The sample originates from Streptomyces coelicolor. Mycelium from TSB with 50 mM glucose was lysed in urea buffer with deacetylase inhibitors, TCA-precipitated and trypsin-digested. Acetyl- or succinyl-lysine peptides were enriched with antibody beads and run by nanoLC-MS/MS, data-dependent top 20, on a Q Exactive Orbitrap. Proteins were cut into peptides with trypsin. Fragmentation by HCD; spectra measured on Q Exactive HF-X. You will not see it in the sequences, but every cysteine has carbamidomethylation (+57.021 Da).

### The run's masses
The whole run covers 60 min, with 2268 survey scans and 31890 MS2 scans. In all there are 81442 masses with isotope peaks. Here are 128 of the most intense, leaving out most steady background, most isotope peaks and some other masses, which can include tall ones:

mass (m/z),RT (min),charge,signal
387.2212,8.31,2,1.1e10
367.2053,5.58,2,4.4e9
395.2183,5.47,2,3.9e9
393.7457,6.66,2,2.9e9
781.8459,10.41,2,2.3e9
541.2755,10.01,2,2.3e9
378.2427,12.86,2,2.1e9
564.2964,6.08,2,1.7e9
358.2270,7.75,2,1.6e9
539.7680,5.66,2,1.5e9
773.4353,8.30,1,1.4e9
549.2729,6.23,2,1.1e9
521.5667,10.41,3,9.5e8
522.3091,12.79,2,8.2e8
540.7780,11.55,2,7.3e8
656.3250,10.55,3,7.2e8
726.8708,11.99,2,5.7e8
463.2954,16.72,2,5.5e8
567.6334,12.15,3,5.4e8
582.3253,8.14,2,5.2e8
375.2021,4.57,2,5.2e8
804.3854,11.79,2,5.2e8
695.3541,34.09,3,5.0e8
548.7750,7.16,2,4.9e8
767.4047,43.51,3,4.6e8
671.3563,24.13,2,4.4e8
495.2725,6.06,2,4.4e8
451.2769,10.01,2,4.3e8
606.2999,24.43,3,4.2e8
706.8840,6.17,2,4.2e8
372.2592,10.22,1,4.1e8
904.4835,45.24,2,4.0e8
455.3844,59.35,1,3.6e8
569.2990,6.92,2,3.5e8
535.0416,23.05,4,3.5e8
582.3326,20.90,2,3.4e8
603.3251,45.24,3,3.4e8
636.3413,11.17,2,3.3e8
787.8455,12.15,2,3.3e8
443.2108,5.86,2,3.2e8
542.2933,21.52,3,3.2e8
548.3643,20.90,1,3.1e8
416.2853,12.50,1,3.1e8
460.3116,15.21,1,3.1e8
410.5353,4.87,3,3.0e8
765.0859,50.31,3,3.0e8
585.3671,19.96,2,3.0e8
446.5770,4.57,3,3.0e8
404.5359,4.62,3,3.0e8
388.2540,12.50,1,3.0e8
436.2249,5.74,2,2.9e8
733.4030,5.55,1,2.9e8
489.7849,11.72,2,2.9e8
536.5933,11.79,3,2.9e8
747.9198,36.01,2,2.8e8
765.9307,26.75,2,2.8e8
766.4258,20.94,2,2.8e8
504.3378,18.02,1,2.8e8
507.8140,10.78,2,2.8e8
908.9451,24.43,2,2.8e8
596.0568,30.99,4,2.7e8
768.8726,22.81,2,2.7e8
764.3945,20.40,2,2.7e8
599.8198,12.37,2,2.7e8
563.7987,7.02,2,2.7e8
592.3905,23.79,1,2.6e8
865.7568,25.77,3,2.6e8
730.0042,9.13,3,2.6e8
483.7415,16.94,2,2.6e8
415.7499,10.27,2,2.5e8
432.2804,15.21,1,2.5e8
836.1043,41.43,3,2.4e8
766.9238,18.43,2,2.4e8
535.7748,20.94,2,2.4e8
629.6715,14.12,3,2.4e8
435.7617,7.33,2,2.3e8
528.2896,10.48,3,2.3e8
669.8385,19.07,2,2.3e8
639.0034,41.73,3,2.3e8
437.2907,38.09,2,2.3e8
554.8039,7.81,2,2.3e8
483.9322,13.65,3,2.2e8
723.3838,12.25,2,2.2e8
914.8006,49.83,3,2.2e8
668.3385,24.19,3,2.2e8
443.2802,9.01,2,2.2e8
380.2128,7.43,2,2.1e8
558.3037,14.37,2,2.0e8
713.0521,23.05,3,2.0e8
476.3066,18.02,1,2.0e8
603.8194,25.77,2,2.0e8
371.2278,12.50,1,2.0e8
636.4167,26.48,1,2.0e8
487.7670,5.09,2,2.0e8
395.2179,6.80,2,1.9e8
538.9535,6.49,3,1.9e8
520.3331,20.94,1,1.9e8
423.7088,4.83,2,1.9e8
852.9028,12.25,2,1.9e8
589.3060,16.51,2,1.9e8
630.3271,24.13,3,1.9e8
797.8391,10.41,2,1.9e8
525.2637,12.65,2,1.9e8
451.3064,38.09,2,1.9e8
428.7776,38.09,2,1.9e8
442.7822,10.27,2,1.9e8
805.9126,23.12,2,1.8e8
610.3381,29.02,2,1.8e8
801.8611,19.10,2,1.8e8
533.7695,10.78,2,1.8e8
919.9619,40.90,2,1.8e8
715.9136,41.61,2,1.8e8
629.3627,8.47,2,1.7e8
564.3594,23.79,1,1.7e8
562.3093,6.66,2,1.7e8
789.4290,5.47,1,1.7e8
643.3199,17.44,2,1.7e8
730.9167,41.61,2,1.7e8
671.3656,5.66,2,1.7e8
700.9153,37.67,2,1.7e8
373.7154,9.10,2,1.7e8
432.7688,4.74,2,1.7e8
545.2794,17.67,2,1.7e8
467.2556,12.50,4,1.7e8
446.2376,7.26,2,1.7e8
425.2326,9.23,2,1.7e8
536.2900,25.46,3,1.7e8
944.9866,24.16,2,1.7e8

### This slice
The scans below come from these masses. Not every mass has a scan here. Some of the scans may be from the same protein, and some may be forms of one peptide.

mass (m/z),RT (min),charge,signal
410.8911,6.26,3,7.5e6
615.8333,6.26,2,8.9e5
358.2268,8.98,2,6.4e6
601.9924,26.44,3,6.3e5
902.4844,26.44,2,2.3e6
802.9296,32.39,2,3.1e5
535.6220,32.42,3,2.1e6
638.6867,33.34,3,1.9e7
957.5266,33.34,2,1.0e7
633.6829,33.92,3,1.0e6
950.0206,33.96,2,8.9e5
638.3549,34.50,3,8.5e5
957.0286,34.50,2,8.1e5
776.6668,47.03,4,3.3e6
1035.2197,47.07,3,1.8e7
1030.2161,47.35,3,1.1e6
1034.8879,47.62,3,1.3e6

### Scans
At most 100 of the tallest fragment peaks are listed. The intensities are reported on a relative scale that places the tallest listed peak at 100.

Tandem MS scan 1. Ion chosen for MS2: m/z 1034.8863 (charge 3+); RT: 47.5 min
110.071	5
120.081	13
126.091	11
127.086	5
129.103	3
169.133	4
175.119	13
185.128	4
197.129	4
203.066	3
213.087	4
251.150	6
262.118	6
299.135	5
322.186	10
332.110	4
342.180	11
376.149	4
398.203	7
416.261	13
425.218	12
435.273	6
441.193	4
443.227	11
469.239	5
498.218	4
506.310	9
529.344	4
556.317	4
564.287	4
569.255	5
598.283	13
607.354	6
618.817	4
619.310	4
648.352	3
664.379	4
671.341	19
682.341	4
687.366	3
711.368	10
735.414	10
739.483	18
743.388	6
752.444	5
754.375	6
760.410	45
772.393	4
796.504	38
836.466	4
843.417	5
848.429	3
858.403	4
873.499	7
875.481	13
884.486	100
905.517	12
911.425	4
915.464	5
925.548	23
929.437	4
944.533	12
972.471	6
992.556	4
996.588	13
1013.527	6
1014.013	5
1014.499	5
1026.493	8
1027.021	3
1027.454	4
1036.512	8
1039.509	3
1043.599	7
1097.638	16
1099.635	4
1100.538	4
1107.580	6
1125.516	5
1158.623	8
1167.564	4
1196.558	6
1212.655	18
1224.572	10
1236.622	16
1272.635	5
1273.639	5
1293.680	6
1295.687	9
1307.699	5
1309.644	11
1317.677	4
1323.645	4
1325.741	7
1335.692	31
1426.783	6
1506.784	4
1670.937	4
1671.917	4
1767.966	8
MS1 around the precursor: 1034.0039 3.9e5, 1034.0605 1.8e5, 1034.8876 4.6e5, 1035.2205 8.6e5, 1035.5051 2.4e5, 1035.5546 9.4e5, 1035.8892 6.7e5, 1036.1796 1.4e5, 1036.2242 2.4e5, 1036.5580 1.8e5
Peak annotations:
ion	m/z
y1 +R	175.119
y4 +GAL	416.261
y5 +L	529.344
y7 +PL	739.483
y8 +G	796.504
y9 +E	925.548
y10 +A	996.588
y11 +T	1097.638
y12 +D	1212.655
y13 +L	1325.741
y14 +T	1426.783
y17 +PPF	1767.966
y17^2+	884.486
b2 +IH	251.150
b3 +A	322.186
b4 +L	435.273
b5 +A	506.310
b6 +T	607.354
b7 +G	664.379
b8 +A	735.414
b9 +K[+42.0106]	905.517
b10 +S	992.556
b11 +D	1107.580
b12 +E	1236.622
b12^2+	618.817
b13 +V	1335.692
y17-H2O^2+	875.481
b13-H2O	1317.677
a13	1307.699
VP-CO internal	169.133
AL internal	185.128
VP internal	197.129
SD internal	203.066
SDE internal	332.110
PPF internal	342.180
PPFT internal	443.227
PPFTL internal	556.317
PPFTLD internal	671.341
Imm-H	110.071
Imm-F	120.081
Imm-K(ac)-NH3	126.091
Possible identities:
#1 IHALATGAK[+42.0106]SDEVPPFTLDTAEGPLLGALR (confidence 99%)

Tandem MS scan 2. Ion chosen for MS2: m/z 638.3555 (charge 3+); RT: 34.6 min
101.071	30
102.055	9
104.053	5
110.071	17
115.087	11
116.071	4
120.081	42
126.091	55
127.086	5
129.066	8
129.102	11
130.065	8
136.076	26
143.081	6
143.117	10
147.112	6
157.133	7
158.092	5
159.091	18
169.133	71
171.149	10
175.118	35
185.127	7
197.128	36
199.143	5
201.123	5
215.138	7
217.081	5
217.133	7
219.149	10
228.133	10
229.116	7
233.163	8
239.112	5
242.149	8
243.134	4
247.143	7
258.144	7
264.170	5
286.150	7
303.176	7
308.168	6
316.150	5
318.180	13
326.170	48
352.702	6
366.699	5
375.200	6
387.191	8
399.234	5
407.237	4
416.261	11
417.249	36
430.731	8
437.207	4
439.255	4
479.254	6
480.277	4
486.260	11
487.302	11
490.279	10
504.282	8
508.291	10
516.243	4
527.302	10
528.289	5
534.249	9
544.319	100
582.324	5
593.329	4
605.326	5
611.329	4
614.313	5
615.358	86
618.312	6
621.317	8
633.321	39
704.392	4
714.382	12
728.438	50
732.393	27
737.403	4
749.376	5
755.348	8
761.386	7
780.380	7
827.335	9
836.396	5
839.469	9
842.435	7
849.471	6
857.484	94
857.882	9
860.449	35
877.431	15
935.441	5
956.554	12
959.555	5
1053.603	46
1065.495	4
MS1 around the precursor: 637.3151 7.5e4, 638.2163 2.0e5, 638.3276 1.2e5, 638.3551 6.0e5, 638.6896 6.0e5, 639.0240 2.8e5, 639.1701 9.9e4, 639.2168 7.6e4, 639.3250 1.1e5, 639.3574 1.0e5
Peak annotations:
ion	m/z
y1 +R	175.118
y2 +Q	303.176
y3 +L	416.261
y4 +A	487.302
y5 +G	544.319
y6 +A	615.358
y7 +I	728.438
y8 +E	857.484
y9 +V	956.554
y10 +P	1053.603
y10^2+	527.302
b2 +VF	247.143
b3 +K[+42.0106]	417.249
b4 +S	504.282
b5 +E	633.321
b6 +V	732.393
b6^2+	366.699
b7 +Q	860.449
b7^2+	430.731
b8^2+ +P	479.254
y1-NH3	158.092
y2-NH3	286.150
y8-H2O	839.469
y11-H2O^2+	582.324
b3-H2O	399.234
b6-H2O	714.382
b7-H2O	842.435
a2	219.149
a5	605.326
a6	704.392
AG internal	129.066
IA-CO internal	157.133
PV-CO internal	169.133
IA internal	185.127
PV internal	197.128
EV-CO internal	201.123
EI-CO internal	215.138
SE internal	217.081
VQ internal	228.133
EV internal	229.116
LQ internal	242.149
EI internal	243.134
K[+42.0106]S internal	258.144
SEV internal	316.150
FK[+42.0106] internal	318.180
PVE internal	326.170
PVEI internal	439.255
Imm-Q	101.071
Imm-E	102.055
Imm-F	120.081
Imm-K(ac)-NH3	126.091
Imm-K(ac)	143.117
Possible identities:
#1 VFK[+42.0106]SEVQPVEIAGALQR (confidence 99%)

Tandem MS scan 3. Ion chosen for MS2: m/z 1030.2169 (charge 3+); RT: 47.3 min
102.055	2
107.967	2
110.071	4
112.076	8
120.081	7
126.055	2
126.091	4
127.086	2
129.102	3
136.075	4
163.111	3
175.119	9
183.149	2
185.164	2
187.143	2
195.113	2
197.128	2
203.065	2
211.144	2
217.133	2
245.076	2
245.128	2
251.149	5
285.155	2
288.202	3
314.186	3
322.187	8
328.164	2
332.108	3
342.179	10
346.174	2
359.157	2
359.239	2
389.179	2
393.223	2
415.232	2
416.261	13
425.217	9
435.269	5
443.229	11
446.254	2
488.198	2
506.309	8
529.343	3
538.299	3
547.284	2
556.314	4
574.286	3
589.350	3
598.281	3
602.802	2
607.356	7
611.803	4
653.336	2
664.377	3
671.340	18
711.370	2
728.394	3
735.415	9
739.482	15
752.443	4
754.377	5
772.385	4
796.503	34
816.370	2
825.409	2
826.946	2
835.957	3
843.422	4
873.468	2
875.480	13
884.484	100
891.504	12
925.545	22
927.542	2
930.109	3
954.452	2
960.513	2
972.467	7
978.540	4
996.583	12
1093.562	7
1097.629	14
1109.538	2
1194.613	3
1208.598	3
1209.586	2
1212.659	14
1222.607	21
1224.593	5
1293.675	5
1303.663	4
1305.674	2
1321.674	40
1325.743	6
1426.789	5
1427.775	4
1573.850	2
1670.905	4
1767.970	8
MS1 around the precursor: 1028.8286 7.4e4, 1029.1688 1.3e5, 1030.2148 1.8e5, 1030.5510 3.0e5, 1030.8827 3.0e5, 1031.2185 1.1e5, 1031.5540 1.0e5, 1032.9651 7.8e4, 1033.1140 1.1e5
Relative to scan 1, this peptide measures about 14.01 Da lighter. The peaks in common include scan 1's y9, y10, y11, y12, y13, y14, y17 and y17^2+. Shifted by that mass, divided by the ion's charge: that scan's b9 to 891.504, b10 to 978.540, b11 to 1093.562, b12 to 1222.607, b12^2+ to 611.803.
Peak annotations:
ion	m/z
y1 +R	175.119
y2 +L	288.202
y3 +A	359.239
y4 +G	416.261
y5 +L	529.343
y7 +PL	739.482
y8 +G	796.503
y9 +E	925.545
y10 +A	996.583
y11 +T	1097.629
y12 +D	1212.659
y13 +L	1325.743
y14 +T	1426.789
y15 +F	1573.850
y16 +P	1670.905
y16^2+	835.957
y17 +P	1767.970
y17^2+	884.484
b2 +IH	251.149
b3 +A	322.187
b4 +L	435.269
b5 +A	506.309
b6 +T	607.356
b7 +G	664.377
b8 +A	735.415
b9 +K[+27.9949]	891.504
b9^2+	446.254
b10 +S	978.540
b11 +D	1093.562
b11^2+	547.284
b12 +E	1222.607
b12^2+	611.803
b13 +V	1321.674
y16-H2O^2+	826.946
y17-H2O^2+	875.480
b6-H2O	589.350
b12-H2O^2+	602.802
b13-H2O	1303.663
a12	1194.613
a13	1293.675
PL-CO internal	183.149
PP internal	195.113
VP internal	197.128
SD internal	203.065
PL internal	211.144
PF-CO internal	217.133
DE internal	245.076
PF internal	245.128
GAK[+27.9949] internal	285.155
PFT-H2O internal	328.164
SDE internal	332.108
PPF internal	342.179
PFT internal	346.174
K[+27.9949]SD internal	359.157
HALA internal	393.223
PPFT internal	443.229
K[+27.9949]SDE internal	488.198
PPFTL internal	556.314
PFTLD internal	574.286
PPFTLD internal	671.340
Imm-E	102.055
Imm-H	110.071
Imm-F	120.081
Possible identities:
#1 IHALATGAK[+27.9949]SDEVPPFTLDTAEGPLLGALR (confidence 90%)

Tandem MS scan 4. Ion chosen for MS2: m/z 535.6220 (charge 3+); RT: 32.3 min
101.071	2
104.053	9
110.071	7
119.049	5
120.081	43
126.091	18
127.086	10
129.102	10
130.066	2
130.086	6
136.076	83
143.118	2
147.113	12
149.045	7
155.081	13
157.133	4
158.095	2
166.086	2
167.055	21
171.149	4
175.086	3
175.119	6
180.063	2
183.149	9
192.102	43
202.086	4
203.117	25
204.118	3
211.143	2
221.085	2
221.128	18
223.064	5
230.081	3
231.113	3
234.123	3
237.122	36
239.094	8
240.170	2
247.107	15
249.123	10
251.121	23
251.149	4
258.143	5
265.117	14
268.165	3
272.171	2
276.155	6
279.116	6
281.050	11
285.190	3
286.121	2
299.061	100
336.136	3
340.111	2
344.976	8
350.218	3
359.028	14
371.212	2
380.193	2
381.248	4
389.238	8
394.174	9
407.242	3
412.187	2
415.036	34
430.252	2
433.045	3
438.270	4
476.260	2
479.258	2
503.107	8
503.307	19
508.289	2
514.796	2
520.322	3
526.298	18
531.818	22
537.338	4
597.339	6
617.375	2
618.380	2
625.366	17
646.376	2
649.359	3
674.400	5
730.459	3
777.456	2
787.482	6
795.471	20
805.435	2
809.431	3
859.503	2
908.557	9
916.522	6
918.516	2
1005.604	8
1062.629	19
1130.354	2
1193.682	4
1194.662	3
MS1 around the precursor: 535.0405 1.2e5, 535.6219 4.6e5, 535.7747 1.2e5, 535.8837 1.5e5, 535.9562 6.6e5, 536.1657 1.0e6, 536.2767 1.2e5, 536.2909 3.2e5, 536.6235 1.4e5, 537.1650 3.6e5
Peak annotations:
ion	m/z
y1 +K	147.113
y2 +E	276.155
y3 +L	389.238
y4 +H	526.298
y5 +V	625.366
y6 +K[+42.0106]	795.471
y7 +I	908.557
y8 +P	1005.604
y8^2+	503.307
y9 +G	1062.629
y9^2+	531.818
y10^2+ +M	597.339
b2 +YT	265.117
b3 +F	412.187
y1-H2O	129.102
y1-NH3	130.086
y2-H2O	258.143
y2-NH3^2+	130.066
y4-H2O	508.289
y6-H2O	777.456
b2-H2O	247.107
b3-H2O	394.174
a2	237.122
GP-CO internal	127.086
GP internal	155.081
PI-CO internal	183.149
PI internal	211.143
TF-CO internal	221.128
TF-H2O internal	231.113
TF internal	249.123
FM-CO internal	251.121
HL internal	251.149
GPI internal	268.165
FM internal	279.116
MGP internal	286.121
FMG internal	336.136
VHL internal	350.218
HLE internal	380.193
PIK[+42.0106] internal	381.248
K[+42.0106]VH internal	407.242
GPIK[+42.0106] internal	438.270
VHLE internal	479.258
IK[+42.0106]VH internal	520.322
PIK[+42.0106]VH internal	617.375
PIK[+42.0106]VHL internal	730.459
Imm-M	104.053
Imm-H	110.071
Imm-F	120.081
Imm-K(ac)-NH3	126.091
Imm-Y	136.076
Imm-K(ac)	143.118
Possible identities:
#1 YTFMGPIK[+42.0106]VHLEK (confidence 99%)

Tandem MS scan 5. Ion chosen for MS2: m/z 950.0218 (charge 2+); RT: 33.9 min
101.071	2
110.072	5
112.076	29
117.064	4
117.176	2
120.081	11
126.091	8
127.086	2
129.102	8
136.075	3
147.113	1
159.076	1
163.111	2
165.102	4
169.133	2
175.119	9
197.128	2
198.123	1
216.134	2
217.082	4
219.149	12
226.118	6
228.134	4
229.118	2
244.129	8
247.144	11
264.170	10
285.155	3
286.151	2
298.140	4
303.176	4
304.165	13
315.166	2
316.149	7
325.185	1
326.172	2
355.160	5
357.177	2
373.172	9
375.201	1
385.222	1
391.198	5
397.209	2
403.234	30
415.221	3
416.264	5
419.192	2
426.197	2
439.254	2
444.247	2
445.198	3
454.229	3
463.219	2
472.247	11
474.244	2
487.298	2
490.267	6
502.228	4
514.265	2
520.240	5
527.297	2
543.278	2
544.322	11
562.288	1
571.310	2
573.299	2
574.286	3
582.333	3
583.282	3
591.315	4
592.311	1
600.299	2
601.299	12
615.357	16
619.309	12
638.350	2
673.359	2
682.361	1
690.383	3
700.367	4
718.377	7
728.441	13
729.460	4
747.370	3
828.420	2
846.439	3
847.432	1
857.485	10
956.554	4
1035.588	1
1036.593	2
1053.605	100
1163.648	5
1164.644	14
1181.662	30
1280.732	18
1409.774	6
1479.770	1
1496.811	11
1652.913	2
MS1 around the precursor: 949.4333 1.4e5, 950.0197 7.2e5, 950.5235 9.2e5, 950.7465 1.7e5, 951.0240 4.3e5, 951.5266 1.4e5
Relative to scan 2, the neutral mass is about 14.02 Da lighter. Shared peaks include that scan's y3, y4, y5, y6, y7, y8, y9 and y10. Shifted by that mass: that scan's b3 to 403.234, b4 to 490.267, b5 to 619.309, b6 to 718.377, b7 to 846.439.
Peak annotations:
ion	m/z
y1 +R	175.119
y2 +Q	303.176
y3 +L	416.264
y4 +A	487.298
y5 +G	544.322
y6 +A	615.357
y7 +I	728.441
y8 +E	857.485
y9 +V	956.554
y10 +P	1053.605
y11 +Q	1181.662
y12 +V	1280.732
y13 +E	1409.774
y14 +S	1496.811
b2 +VF	247.144
b3 +K[+27.9949]	403.234
b4 +S	490.267
b5 +E	619.309
b6 +V	718.377
b7 +Q	846.439
b8^2+ +P	472.247
y2-NH3	286.151
y10-H2O	1035.588
y11-H2O	1163.648
y11-NH3	1164.644
y11-H2O^2+	582.333
y14-NH3	1479.770
b3-H2O	385.222
b5-H2O	601.299
b6-H2O	700.367
b7-H2O	828.420
a2	219.149
a5	591.315
a6	690.383
PV-CO internal	169.133
PV internal	197.128
QP-CO internal	198.123
K[+27.9949]S-CO internal	216.134
SE internal	217.082
QP internal	226.118
VQ internal	228.134
EV internal	229.118
K[+27.9949]S internal	244.129
SEV-H2O internal	298.140
FK[+27.9949] internal	304.165
SEV internal	316.149
VQP internal	325.185
PVE internal	326.172
K[+27.9949]SE-H2O internal	355.160
EVQ internal	357.177
K[+27.9949]SE internal	373.172
FK[+27.9949]S internal	391.198
PVEI internal	439.254
EVQP internal	454.229
FK[+27.9949]SE internal	520.240
Imm-Q	101.071
Imm-F	120.081
Possible identities:
#1 VFK[+27.9949]SEVQPVEIAGALQR (confidence 90%)

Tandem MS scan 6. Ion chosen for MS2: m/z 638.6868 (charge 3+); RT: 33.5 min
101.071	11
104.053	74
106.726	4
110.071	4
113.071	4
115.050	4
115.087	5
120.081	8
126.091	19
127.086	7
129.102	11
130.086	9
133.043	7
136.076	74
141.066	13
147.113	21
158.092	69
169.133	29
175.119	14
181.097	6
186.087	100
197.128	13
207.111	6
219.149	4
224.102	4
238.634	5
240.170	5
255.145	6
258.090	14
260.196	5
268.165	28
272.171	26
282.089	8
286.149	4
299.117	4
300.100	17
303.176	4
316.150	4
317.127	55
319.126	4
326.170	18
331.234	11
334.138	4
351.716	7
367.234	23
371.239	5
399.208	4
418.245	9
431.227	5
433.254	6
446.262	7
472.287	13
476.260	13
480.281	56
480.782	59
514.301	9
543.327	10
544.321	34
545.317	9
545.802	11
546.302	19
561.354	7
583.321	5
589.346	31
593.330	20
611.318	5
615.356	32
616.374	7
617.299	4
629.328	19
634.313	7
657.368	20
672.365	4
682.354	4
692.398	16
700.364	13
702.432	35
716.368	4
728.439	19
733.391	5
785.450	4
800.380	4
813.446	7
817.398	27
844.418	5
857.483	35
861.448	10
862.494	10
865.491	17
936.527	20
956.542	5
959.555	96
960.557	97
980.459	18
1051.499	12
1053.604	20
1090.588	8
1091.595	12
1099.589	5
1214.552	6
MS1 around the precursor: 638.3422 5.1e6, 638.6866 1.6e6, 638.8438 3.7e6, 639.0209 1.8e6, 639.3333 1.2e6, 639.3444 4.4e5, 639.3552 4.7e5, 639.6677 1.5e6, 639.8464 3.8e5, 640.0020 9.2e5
Relative to scan 2, the neutral mass is about 0.99 Da heavier. Recurring here: scan 2's y1, y2, y5, y6, y7, y8, y9 and y10. Shifted by that mass, divided by the ion's charge: scan 2's b3 to 418.245, b5 to 634.313, b6 to 733.391, b7 to 861.448, b7^2+ to 431.227.
Peak annotations:
ion	m/z
y1 +R	175.119
y2 +Q	303.176
y5 +GAL	544.321
y6 +A	615.356
y7 +I	728.439
y8 +E	857.483
y9 +V	956.542
y10 +P	1053.604
b3 +VFK[+43.0058]	418.245
b5 +SE	634.313
b6 +V	733.391
b7 +Q	861.448
b7^2+	431.227
y1-NH3	158.092
y2-NH3	286.149
b5-NH3	617.299
b6-NH3	716.368
b7-NH3	844.418
a2	219.149
Imm-Q	101.071
Imm-F	120.081
Possible identities:
#1 VFK[+43.0058]SEVQPVEIAGALQR (confidence 60%)
#2 [+43.0058]-VFKSEVQPVEIAGALQR (confidence 25%)
#3 something unlisted (confidence 15%)
The fragments leave the site open.

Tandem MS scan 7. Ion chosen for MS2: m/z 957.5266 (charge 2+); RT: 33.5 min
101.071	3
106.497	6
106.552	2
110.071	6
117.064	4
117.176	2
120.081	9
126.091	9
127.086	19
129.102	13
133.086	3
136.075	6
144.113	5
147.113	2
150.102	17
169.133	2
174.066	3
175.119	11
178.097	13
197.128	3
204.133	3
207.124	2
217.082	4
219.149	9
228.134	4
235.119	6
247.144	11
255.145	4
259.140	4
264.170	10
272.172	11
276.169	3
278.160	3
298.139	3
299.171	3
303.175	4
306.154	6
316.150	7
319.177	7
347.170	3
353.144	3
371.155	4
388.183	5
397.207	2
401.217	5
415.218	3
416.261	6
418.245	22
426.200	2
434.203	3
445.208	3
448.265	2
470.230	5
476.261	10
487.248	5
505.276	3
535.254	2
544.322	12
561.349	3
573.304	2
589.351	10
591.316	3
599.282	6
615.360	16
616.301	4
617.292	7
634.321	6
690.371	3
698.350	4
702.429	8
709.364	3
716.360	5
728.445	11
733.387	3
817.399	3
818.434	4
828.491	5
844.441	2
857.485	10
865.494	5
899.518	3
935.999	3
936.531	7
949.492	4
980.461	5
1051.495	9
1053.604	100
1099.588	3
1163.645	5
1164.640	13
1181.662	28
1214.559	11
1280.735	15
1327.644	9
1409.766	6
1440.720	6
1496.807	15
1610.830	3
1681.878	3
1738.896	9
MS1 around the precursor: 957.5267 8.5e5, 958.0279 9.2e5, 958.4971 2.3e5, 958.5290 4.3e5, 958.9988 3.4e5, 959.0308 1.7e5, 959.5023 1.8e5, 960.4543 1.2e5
Against scan 2, this peptide measures about 0.99 Da heavier. Recurring here: that scan's y1, y2, y3, y5, y6, y7, y8 and y10. Shifted by that mass: that scan's b3 to 418.245, b4 to 505.276, b5 to 634.321, b6 to 733.387.
Peak annotations:
ion	m/z
y1 +R	175.119
y2 +Q	303.175
y3 +L	416.261
y5 +GA	544.322
y6 +A	615.360
y7 +I	728.445
y8 +E	857.485
y10 +PV	1053.604
y11 +Q	1181.662
y12 +V	1280.735
y13 +E	1409.766
y14 +S	1496.807
b2 +VF	247.144
b3 +K[+43.0058]	418.245
b4 +S	505.276
b5 +E	634.321
b6 +V	733.387
y11-H2O	1163.645
y11-NH3	1164.640
b3-NH3	401.217
b5-NH3	617.292
b6-NH3	716.360
a2	219.149
PV-CO internal	169.133
PV internal	197.128
SE internal	217.082
VQ internal	228.134
K[+43.0058]S internal	259.140
SEV-H2O internal	298.139
SEV internal	316.150
FK[+43.0058] internal	319.177
K[+43.0058]SE internal	388.183
K[+43.0058]SEV internal	487.248
FK[+43.0058]SE internal	535.254
Imm-Q	101.071
Imm-F	120.081
Possible identities:
#1 VFK[+43.0058]SEVQPVEIAGALQR (confidence 90%)

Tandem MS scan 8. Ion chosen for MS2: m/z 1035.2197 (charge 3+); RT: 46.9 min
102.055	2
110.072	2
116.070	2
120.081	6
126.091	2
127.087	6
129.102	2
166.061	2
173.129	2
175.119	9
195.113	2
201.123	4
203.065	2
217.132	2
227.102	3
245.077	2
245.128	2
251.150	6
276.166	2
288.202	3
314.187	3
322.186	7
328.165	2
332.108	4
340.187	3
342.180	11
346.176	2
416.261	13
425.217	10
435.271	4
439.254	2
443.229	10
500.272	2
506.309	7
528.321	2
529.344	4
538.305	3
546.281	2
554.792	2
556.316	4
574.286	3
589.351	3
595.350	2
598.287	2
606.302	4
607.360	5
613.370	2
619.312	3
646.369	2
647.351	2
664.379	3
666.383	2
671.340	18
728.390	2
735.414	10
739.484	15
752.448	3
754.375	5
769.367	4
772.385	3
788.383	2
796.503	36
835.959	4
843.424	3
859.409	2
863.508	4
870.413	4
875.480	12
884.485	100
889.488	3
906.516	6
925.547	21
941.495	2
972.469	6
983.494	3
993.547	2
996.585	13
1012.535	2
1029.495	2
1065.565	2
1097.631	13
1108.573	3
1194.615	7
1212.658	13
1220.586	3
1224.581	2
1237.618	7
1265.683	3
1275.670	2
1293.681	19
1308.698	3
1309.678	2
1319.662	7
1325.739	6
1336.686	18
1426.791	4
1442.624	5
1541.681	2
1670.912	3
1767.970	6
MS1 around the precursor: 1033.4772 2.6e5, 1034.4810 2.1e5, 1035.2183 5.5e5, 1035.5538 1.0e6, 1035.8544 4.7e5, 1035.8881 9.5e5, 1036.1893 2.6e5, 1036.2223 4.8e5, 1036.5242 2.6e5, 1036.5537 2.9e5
Compared with scan 1, the neutral mass is about 1.00 Da heavier. The peaks in common include that scan's y9, y10, y11, y12, y13, y14, y17 and y17^2+. Shifted by that mass, divided by the ion's charge: scan 1's b9 to 906.516, b10 to 993.547, b11 to 1108.573, b12 to 1237.618, b12^2+ to 619.312.
Peak annotations:
ion	m/z
y1 +R	175.119
y2 +L	288.202
y4 +GA	416.261
y5 +L	529.344
y7 +PL	739.484
y8 +G	796.503
y9 +E	925.547
y10 +A	996.585
y11 +T	1097.631
y12 +D	1212.658
y13 +L	1325.739
y14 +T	1426.791
y16 +PF	1670.912
y16^2+	835.959
y17 +P	1767.970
y17^2+	884.485
b2 +IH	251.150
b3 +A	322.186
b4 +L	435.271
b5 +A	506.309
b6 +T	607.360
b7 +G	664.379
b8 +A	735.414
b9 +K[+43.0058]	906.516
b10 +S	993.547
b11 +D	1108.573
b11^2+	554.792
b12 +E	1237.618
b12^2+	619.312
b13 +V	1336.686
y17-H2O^2+	875.480
b6-H2O	589.351
b7-H2O	646.369
b9-NH3	889.488
b11-NH3^2+	546.281
b12-NH3	1220.586
b13-NH3	1319.662
a13	1308.698
PP internal	195.113
SD internal	203.065
PF-CO internal	217.132
DE internal	245.077
PF internal	245.128
PFT-H2O internal	328.165
SDE internal	332.108
PPF internal	342.180
PFT internal	346.176
PPFT internal	443.229
PPFTL internal	556.316
PFTLD internal	574.286
PPFTLD internal	671.340
Imm-E	102.055
Imm-H	110.072
Imm-F	120.081
Possible identities:
#1 IHALATGAK[+43.0058]SDEVPPFTLDTAEGPLLGALR (confidence 90%)

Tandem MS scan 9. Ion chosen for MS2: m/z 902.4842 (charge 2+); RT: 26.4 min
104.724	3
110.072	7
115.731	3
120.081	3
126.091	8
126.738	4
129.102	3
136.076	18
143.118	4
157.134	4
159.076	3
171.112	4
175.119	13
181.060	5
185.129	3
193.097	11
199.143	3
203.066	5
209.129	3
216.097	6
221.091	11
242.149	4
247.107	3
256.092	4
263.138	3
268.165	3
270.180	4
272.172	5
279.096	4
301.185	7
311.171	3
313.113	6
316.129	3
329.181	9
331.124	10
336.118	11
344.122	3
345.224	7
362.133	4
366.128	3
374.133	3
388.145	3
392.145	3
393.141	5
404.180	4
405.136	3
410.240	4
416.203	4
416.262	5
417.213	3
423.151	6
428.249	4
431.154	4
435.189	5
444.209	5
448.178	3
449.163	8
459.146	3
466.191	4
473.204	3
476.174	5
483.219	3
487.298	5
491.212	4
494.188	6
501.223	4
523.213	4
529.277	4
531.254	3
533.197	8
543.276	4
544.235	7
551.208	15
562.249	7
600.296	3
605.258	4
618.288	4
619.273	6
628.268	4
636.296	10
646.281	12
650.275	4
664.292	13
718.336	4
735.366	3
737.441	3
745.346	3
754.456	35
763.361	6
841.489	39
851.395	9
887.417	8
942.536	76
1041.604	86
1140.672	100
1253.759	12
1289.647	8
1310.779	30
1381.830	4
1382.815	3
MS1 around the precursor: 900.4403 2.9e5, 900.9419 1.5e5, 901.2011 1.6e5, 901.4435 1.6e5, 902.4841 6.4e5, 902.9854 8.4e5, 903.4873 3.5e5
Peak annotations:
ion	m/z
y1 +R	175.119
y3 +GL	345.224
y4 +A	416.262
y5 +A	487.298
y7 +PK[+42.0106]	754.456
y8 +S	841.489
y9 +T	942.536
y10 +V	1041.604
y11 +V	1140.672
y12 +I	1253.759
y13 +G	1310.779
b2 +GY	221.091
b3 +D	336.118
b4 +S	423.151
b5 +A	494.188
b6 +G	551.208
b7 +I	664.292
b8 +V	763.361
b4-H2O	405.136
b5-H2O	476.174
b6-H2O	533.197
b7-H2O	646.281
b8-H2O	745.346
a2	193.097
a5	466.191
a6	523.213
a7	636.296
a8	735.366
SA internal	159.076
GI internal	171.112
VV internal	199.143
DS internal	203.066
SAG internal	216.097
K[+42.0106]A internal	242.149
PK[+42.0106] internal	268.165
GIV internal	270.180
YD internal	279.096
SAGI internal	329.181
DSAG internal	331.124
YDS internal	366.128
PK[+42.0106]AA internal	410.240
Imm-K(ac)-NH3	126.091
Imm-Y	136.076
Imm-K(ac)	143.118
Possible identities:
#1 GYDSAGIVVTSPK[+42.0106]AAGLR (confidence 99%)

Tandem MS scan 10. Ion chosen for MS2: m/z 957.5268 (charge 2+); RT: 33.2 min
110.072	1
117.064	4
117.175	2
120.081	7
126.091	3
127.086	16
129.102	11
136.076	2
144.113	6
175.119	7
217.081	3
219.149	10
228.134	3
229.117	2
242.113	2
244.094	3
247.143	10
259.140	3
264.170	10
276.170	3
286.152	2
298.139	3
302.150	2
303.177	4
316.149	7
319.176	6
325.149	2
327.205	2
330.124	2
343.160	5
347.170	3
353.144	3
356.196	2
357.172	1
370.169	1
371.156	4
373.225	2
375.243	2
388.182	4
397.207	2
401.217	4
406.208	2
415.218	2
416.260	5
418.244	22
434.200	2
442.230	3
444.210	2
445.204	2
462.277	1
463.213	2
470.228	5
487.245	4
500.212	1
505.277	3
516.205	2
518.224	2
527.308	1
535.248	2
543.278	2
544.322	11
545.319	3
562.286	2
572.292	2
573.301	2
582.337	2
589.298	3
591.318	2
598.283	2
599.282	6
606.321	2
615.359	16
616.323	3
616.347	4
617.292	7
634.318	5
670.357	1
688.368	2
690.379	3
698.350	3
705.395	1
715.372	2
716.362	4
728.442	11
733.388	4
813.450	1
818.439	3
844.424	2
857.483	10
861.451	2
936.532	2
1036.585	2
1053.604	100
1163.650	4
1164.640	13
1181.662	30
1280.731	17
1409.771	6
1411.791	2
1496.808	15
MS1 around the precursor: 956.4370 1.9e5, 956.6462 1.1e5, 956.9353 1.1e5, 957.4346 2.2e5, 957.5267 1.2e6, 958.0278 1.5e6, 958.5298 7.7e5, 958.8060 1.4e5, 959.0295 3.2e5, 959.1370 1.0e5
The same precursor as scan 7 and at about the same time. Recurring here: scan 7's y6, y7, y8, y10, y11, y12, y13 and y14.
Peak annotations:
ion	m/z
y1 +R	175.119
y2 +Q	303.177
y3 +L	416.260
y5 +GA	544.322
y6 +A	615.359
y7 +I	728.442
y8 +E	857.483
y10 +PV	1053.604
y10^2+	527.308
y11 +Q	1181.662
y12 +V	1280.731
y13 +E	1409.771
y13^2+	705.395
y14 +S	1496.808
b2 +VF	247.143
b3 +K[+43.0058]	418.244
b4 +S	505.277
b5 +E	634.318
b6 +V	733.388
b7 +Q	861.451
y2-NH3	286.152
y10-NH3	1036.585
y11-H2O	1163.650
y11-NH3	1164.640
b3-NH3	401.217
b5-NH3	617.292
b6-H2O	715.372
b6-NH3	716.362
b7-NH3	844.424
a2	219.149
a5	606.321
SE internal	217.081
VQ internal	228.134
EV internal	229.117
K[+43.0058]S internal	259.140
SEV-H2O internal	298.139
SEV internal	316.149
FK[+43.0058] internal	319.176
K[+43.0058]SE-H2O internal	370.169
K[+43.0058]SE internal	388.182
FK[+43.0058]S internal	406.208
SEVQ internal	444.210
FK[+43.0058]SE internal	535.248
Imm-F	120.081
Possible identities:
#1 VFK[+43.0058]SEVQPVEIAGALQR (confidence 90%)

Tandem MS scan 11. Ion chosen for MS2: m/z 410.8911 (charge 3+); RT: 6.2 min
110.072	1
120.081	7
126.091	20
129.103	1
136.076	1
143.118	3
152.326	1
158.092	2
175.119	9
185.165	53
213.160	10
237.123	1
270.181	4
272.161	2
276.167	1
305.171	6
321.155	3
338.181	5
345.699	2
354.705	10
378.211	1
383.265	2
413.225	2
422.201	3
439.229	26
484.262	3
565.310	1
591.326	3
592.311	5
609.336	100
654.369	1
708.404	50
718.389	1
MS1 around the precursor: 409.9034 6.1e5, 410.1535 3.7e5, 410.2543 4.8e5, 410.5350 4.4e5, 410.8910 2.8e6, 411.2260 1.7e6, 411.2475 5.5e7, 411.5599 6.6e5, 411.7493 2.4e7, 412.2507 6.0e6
Peak annotations:
ion	m/z
y1 +R	175.119
y2 +T	276.167
y3 +H	413.225
y4 +A	484.262
y6 +GI	654.369
y7^2+ +T	378.211
y1-NH3	158.092
Imm-H	110.072
Imm-F	120.081
Imm-K(ac)-NH3	126.091
Imm-K(ac)	143.118
Possible identities:
#1 FK[+42.0106]GTTGIAHTR (confidence 90%)

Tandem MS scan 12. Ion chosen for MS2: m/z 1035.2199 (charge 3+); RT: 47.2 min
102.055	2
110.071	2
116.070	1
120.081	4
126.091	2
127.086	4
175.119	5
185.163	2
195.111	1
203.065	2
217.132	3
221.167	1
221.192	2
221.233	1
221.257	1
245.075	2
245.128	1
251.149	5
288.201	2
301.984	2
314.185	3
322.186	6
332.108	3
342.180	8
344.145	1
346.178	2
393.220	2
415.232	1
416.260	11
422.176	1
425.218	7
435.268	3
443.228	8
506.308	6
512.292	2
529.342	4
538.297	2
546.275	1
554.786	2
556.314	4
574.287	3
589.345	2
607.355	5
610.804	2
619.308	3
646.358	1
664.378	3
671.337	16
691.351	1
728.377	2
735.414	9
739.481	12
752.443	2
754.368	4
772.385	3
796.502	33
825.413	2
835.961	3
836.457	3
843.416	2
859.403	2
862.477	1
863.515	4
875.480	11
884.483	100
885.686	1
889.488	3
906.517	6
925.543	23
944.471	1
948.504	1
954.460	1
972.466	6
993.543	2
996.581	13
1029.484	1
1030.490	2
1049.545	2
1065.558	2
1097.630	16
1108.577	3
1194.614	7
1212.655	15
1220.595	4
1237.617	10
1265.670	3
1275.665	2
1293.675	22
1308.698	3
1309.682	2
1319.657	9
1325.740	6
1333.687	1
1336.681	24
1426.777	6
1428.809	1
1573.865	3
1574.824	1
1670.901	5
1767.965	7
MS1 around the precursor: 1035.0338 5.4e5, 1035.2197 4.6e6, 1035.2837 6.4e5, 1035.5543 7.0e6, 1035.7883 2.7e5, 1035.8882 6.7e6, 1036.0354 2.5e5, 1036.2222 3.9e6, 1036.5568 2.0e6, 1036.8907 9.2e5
The same precursor as scan 8 and at about the same time. Recurring here: scan 8's y11, y12, y13, y14, y16, y16^2+, y17 and y17^2+.
Peak annotations:
ion	m/z
y1 +R	175.119
y2 +L	288.201
y4 +GA	416.260
y5 +L	529.342
y7 +PL	739.481
y8 +G	796.502
y9 +E	925.543
y10 +A	996.581
y11 +T	1097.630
y12 +D	1212.655
y13 +L	1325.740
y14 +T	1426.777
y15 +F	1573.865
y16 +P	1670.901
y16^2+	835.961
y17 +P	1767.965
y17^2+	884.483
b2 +IH	251.149
b3 +A	322.186
b4 +L	435.268
b5 +A	506.308
b6 +T	607.355
b7 +G	664.378
b8 +A	735.414
b9 +K[+43.0058]	906.517
b10 +S	993.543
b11 +D	1108.577
b11^2+	554.786
b12 +E	1237.617
b12^2+	619.308
b13 +V	1336.681
y13-NH3	1308.698
y17-H2O^2+	875.480
b6-H2O	589.345
b7-H2O	646.358
b9-NH3	889.488
b11-NH3^2+	546.275
b12-NH3	1220.595
b12-NH3^2+	610.804
b13-NH3	1319.657
PP internal	195.111
SD internal	203.065
PF-CO internal	217.132
DE internal	245.075
PF internal	245.128
SDE internal	332.108
PPF internal	342.180
DEV internal	344.145
PFT internal	346.178
PPFT internal	443.228
PPFTL internal	556.314
PFTLD internal	574.287
PPFTLD internal	671.337
Imm-E	102.055
Imm-H	110.071
Imm-F	120.081
y16^2+ isotope	836.457
Possible identities:
#1 IHALATGAK[+43.0058]SDEVPPFTLDTAEGPLLGALR (confidence 90%)

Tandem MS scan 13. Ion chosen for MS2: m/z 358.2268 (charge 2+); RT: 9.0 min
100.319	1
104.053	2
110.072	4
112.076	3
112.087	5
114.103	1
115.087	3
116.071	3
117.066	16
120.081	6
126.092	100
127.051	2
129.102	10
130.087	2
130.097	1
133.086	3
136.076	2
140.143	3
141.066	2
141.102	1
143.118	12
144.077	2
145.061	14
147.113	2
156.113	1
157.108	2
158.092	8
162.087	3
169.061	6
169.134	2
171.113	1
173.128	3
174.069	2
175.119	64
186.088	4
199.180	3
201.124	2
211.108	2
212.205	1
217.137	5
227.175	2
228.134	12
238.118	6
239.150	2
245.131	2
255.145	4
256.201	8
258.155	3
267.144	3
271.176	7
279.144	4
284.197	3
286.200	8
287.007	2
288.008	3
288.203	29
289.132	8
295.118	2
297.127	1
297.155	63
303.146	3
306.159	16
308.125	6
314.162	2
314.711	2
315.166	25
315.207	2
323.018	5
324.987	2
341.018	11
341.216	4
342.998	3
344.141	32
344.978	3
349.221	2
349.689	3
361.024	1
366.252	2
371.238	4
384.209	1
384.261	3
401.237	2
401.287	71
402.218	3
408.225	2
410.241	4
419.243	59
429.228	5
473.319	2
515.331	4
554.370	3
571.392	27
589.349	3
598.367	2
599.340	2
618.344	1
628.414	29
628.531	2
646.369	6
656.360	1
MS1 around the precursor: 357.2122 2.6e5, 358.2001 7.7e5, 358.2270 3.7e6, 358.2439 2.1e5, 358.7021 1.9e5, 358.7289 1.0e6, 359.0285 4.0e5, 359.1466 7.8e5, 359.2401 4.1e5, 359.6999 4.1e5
Peak annotations:
ion	m/z
y1 +R	175.119
y2 +L	288.203
y3 +L	401.287
y5 +AV	571.392
y5^2+	286.200
y6 +G	628.414
y6^2+	314.711
b2 +SG	145.061
b4 +AV	315.166
y1-H2O	157.108
y1-NH3	158.092
y2-NH3	271.176
y3-NH3	384.261
y5-NH3	554.370
b2-H2O	127.051
b4-H2O	297.155
b5-H2O	410.241
a2	117.066
precursor-H2O^2+	349.221
AV-CO internal	143.118
AV internal	171.113
LL-CO internal	199.180
LL internal	227.175
GAV internal	228.134
AVL internal	284.197
GAVL internal	341.216
Imm-R-NH3	112.087
Possible identities:
#1 SGAVLLR (confidence 80%)
#2 something unlisted (confidence 20%)

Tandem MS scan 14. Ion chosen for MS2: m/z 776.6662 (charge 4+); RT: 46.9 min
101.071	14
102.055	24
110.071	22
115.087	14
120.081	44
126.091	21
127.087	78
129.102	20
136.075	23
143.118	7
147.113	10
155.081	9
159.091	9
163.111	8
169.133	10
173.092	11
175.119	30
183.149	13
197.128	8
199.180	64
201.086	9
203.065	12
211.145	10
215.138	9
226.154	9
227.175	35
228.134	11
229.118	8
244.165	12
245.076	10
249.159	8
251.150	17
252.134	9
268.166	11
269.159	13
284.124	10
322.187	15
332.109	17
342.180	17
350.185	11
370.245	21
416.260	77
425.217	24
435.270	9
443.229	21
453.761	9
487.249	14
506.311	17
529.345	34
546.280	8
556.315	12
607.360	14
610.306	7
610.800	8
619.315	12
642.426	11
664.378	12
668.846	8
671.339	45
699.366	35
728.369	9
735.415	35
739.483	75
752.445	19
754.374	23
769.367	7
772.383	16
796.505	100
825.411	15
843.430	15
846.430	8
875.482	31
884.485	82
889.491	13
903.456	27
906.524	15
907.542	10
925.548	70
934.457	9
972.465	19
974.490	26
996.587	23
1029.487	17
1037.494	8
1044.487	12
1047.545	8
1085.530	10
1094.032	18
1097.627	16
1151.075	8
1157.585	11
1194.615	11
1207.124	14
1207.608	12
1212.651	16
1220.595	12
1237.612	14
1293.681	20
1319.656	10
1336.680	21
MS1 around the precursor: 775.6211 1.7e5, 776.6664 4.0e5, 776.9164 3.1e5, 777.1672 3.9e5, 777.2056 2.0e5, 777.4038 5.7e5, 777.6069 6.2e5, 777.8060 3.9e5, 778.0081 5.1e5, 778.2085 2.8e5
The same neutral mass as scan 8, at another charge and at about the same time. The peaks in common include that scan's y5, y7, y8, y9, y10, y11, y12 and y17^2+.
Peak annotations:
ion	m/z
y1 +R	175.119
y4 +GAL	416.260
y5 +L	529.345
y6 +L	642.426
y7 +P	739.483
y7^2+	370.245
y8 +G	796.505
y9 +E	925.548
y10 +A	996.587
y11 +T	1097.627
y12 +D	1212.651
y17^2+	884.485
b2 +IH	251.150
b3 +A	322.187
b4 +L	435.270
b5 +A	506.311
b6 +T	607.360
b7 +G	664.378
b8 +A	735.415
b9 +K[+43.0058]	906.524
b9^2+	453.761
b12 +SDE	1237.612
b12^2+	619.315
b13 +V	1336.680
b13^2+	668.846
y9-H2O	907.542
y17-H2O^2+	875.482
y20-NH3^2+	1047.545
b9-NH3	889.491
b11-NH3^2+	546.280
b12-NH3	1220.595
b12-H2O^2+	610.306
b12-NH3^2+	610.800
b13-NH3	1319.656
GP-CO internal	127.087
GP internal	155.081
VP-CO internal	169.133
AT internal	173.092
PL-CO internal	183.149
VP internal	197.128
LL-CO internal	199.180
AE internal	201.086
SD internal	203.065
PL internal	211.145
TL internal	215.138
LL internal	227.175
EV internal	229.118
DE internal	245.076
GPL internal	268.166
EGP internal	284.124
SDE internal	332.109
PPF internal	342.180
PPFT internal	443.229
PPFTL internal	556.315
PPFTLD internal	671.339
Imm-E	102.055
Imm-H	110.071
Imm-F	120.081
Possible identities:
#1 IHALATGAK[+43.0058]SDEVPPFTLDTAEGPLLGALR (confidence 90%)

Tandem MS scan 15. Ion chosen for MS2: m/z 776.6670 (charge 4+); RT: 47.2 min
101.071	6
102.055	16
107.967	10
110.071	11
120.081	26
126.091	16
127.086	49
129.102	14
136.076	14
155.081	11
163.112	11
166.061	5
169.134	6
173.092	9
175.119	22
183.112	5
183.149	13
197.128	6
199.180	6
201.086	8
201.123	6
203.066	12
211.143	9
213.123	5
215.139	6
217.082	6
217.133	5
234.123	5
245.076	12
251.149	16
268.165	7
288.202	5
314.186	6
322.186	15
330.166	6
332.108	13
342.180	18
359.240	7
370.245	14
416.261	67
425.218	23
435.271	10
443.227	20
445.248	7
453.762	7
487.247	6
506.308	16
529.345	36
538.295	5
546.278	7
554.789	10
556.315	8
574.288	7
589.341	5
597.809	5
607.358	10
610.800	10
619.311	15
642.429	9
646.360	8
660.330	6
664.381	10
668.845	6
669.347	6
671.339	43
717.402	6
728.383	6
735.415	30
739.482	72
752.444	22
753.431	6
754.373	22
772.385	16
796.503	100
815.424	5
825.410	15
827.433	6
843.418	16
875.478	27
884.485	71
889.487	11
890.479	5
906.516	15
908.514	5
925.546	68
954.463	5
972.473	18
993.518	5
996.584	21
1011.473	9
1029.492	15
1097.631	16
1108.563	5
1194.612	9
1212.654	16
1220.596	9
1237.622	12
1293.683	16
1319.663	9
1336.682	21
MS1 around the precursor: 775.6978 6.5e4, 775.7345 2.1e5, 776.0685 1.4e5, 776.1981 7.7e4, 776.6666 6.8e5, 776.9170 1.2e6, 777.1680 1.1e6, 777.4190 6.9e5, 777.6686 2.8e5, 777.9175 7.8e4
The same neutral mass as scan 12, at another charge and at about the same time. Shared peaks include scan 12's y5, y7, y8, y9, y10, y11, y12 and y17^2+.
Peak annotations:
ion	m/z
y1 +R	175.119
y2 +L	288.202
y3 +A	359.240
y4 +G	416.261
y5 +L	529.345
y6 +L	642.429
y7 +P	739.482
y7^2+	370.245
y8 +G	796.503
y9 +E	925.546
y10 +A	996.584
y11 +T	1097.631
y12 +D	1212.654
y17^2+	884.485
b2 +IH	251.149
b3 +A	322.186
b4 +L	435.271
b5 +A	506.308
b6 +T	607.358
b7 +G	664.381
b8 +A	735.415
b9 +K[+43.0058]	906.516
b9^2+	453.762
b11 +SD	1108.563
b11^2+	554.789
b12 +E	1237.622
b12^2+	619.311
b13 +V	1336.682
b13^2+	668.845
y9-NH3	908.514
y17-H2O^2+	875.478
b6-H2O	589.341
b7-H2O	646.360
b8-H2O	717.402
b9-NH3	889.487
b9-NH3^2+	445.248
b11-NH3^2+	546.278
b12-NH3	1220.596
b12-NH3^2+	610.800
b13-NH3	1319.663
b13-NH3^2+	660.330
GP-CO internal	127.086
GP internal	155.081
VP-CO internal	169.134
AT internal	173.092
PL-CO internal	183.149
VP internal	197.128
AE internal	201.086
SD internal	203.066
PL internal	211.143
TL internal	215.139
DT internal	217.082
DE internal	245.076
GPL internal	268.165
TLD internal	330.166
SDE internal	332.108
PPF internal	342.180
PPFT internal	443.227
PPFTL internal	556.315
PFTLD internal	574.288
PPFTLD internal	671.339
Imm-E	102.055
Imm-H	110.071
Imm-F	120.081
b13^2+ isotope	669.347
Possible identities:
#1 IHALATGAK[+43.0058]SDEVPPFTLDTAEGPLLGALR (confidence 90%)

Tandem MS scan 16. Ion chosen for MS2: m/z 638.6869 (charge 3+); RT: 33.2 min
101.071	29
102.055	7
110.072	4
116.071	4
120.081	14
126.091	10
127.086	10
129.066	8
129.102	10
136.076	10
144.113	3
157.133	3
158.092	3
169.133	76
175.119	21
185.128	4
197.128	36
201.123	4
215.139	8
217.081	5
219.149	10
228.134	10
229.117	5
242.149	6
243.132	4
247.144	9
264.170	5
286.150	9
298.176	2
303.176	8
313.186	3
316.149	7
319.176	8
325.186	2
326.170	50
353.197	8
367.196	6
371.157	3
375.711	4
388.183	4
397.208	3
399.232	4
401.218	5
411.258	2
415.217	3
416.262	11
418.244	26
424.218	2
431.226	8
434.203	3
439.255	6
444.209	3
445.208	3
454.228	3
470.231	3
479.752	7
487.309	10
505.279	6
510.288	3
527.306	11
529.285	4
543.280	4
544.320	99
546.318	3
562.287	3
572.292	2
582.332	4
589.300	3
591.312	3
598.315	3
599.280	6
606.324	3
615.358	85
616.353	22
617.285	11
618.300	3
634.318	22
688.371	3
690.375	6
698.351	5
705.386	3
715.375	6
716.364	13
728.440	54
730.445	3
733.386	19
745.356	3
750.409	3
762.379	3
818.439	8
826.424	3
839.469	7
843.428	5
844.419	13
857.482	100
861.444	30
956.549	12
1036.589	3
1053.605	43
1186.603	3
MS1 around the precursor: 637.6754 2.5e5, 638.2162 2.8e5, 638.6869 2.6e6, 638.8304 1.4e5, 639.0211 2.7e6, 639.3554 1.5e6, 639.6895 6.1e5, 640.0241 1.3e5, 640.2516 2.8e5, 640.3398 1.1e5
The same neutral mass as scan 10, in a different charge state and at about the same time. The peaks in common include that scan's y3, y5, y6, y7, y8, y10, y10^2+ and y13^2+.
Peak annotations:
ion	m/z
y1 +R	175.119
y2 +Q	303.176
y3 +L	416.262
y5 +GA	544.320
y6 +A	615.358
y7 +I	728.440
y8 +E	857.482
y9 +V	956.549
y10 +P	1053.605
y10^2+	527.306
y13^2+ +EVQ	705.386
b2 +VF	247.144
b3 +K[+43.0058]	418.244
b4 +S	505.279
b5 +E	634.318
b6 +V	733.386
b6^2+	367.196
b7 +Q	861.444
b7^2+	431.226
b8^2+ +P	479.752
b9^2+ +V	529.285
b10 +E	1186.603
y1-NH3	158.092
y2-NH3	286.150
y3-NH3	399.232
y8-H2O	839.469
y11-H2O^2+	582.332
b3-NH3	401.218
b6-H2O	715.375
b6-NH3	716.364
b7-H2O	843.428
b7-NH3	844.419
a2	219.149
a5	606.324
AG internal	129.066
IA-CO internal	157.133
PV-CO internal	169.133
IA internal	185.128
PV internal	197.128
EV-CO internal	201.123
EI-CO internal	215.139
SE internal	217.081
VQ internal	228.134
EV internal	229.117
LQ internal	242.149
EI internal	243.132
ALQ internal	313.186
SEV internal	316.149
FK[+43.0058] internal	319.176
VQP internal	325.186
PVE internal	326.170
K[+43.0058]SE internal	388.183
PVEI internal	439.255
SEVQ internal	444.209
EVQP internal	454.228
PVEIA internal	510.288
Imm-Q	101.071
Imm-E	102.055
Imm-F	120.081
Possible identities:
#1 VFK[+43.0058]SEVQPVEIAGALQR (confidence 85%)
#2 [+43.0058]-VFKSEVQPVEIAGALQR (confidence 5%)
The fragments leave the site open.

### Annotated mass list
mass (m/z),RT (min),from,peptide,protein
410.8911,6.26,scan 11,FK[+42.0106]GTTGIAHTR,glmS
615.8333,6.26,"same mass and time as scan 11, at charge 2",FK[+42.0106]GTTGIAHTR,glmS
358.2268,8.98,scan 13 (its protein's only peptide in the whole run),SGAVLLR (uncertain),"Pyridoxamine 5'-phosphate oxidase family protein (Q9RI49), if the peptide is right (rests on one peptide)"
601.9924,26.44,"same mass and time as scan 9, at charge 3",GYDSAGIVVTSPK[+42.0106]AAGLR,glmS
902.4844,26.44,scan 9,GYDSAGIVVTSPK[+42.0106]AAGLR,glmS
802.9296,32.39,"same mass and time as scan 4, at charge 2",YTFMGPIK[+42.0106]VHLEK,FHA domain-containing protein (Q9XA21)
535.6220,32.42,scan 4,YTFMGPIK[+42.0106]VHLEK,FHA domain-containing protein (Q9XA21)
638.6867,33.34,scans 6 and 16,VFK[+43.0058]SEVQPVEIAGALQR (site uncertain),FHA domain-containing protein (Q9XA21)
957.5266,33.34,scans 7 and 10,VFK[+43.0058]SEVQPVEIAGALQR,FHA domain-containing protein (Q9XA21)
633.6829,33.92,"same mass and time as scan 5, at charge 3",VFK[+27.9949]SEVQPVEIAGALQR,FHA domain-containing protein (Q9XA21)
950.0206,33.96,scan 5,VFK[+27.9949]SEVQPVEIAGALQR,FHA domain-containing protein (Q9XA21)
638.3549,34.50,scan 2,VFK[+42.0106]SEVQPVEIAGALQR,FHA domain-containing protein (Q9XA21)
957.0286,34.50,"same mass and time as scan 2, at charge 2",VFK[+42.0106]SEVQPVEIAGALQR,FHA domain-containing protein (Q9XA21)
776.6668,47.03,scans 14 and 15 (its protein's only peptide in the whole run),IHALATGAK[+43.0058]SDEVPPFTLDTAEGPLLGALR,DUF2252 domain-containing protein (Q9S2S5) (rests on one peptide)
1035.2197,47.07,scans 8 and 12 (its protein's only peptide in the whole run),IHALATGAK[+43.0058]SDEVPPFTLDTAEGPLLGALR,DUF2252 domain-containing protein (Q9S2S5) (rests on one peptide)
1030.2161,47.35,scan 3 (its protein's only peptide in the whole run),IHALATGAK[+27.9949]SDEVPPFTLDTAEGPLLGALR,DUF2252 domain-containing protein (Q9S2S5) (rests on one peptide)
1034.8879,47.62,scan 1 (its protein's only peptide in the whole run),IHALATGAK[+42.0106]SDEVPPFTLDTAEGPLLGALR,DUF2252 domain-containing protein (Q9S2S5) (rests on one peptide)

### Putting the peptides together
- Scans 2, 4, 5, 6, 7, 10 and 16: 2 peptides of FHA domain-containing protein (SCO3843, Q9XA21). These scans cover residues 22-38 and 94-106 of its 290 residues.
- Scans 9 and 11: 2 peptides of Glutamine--fructose-6-phosphate aminotransferase [isomerizing] (glmS, Q9L065). These scans cover residues 28-45 and 64-74 of its 605 residues.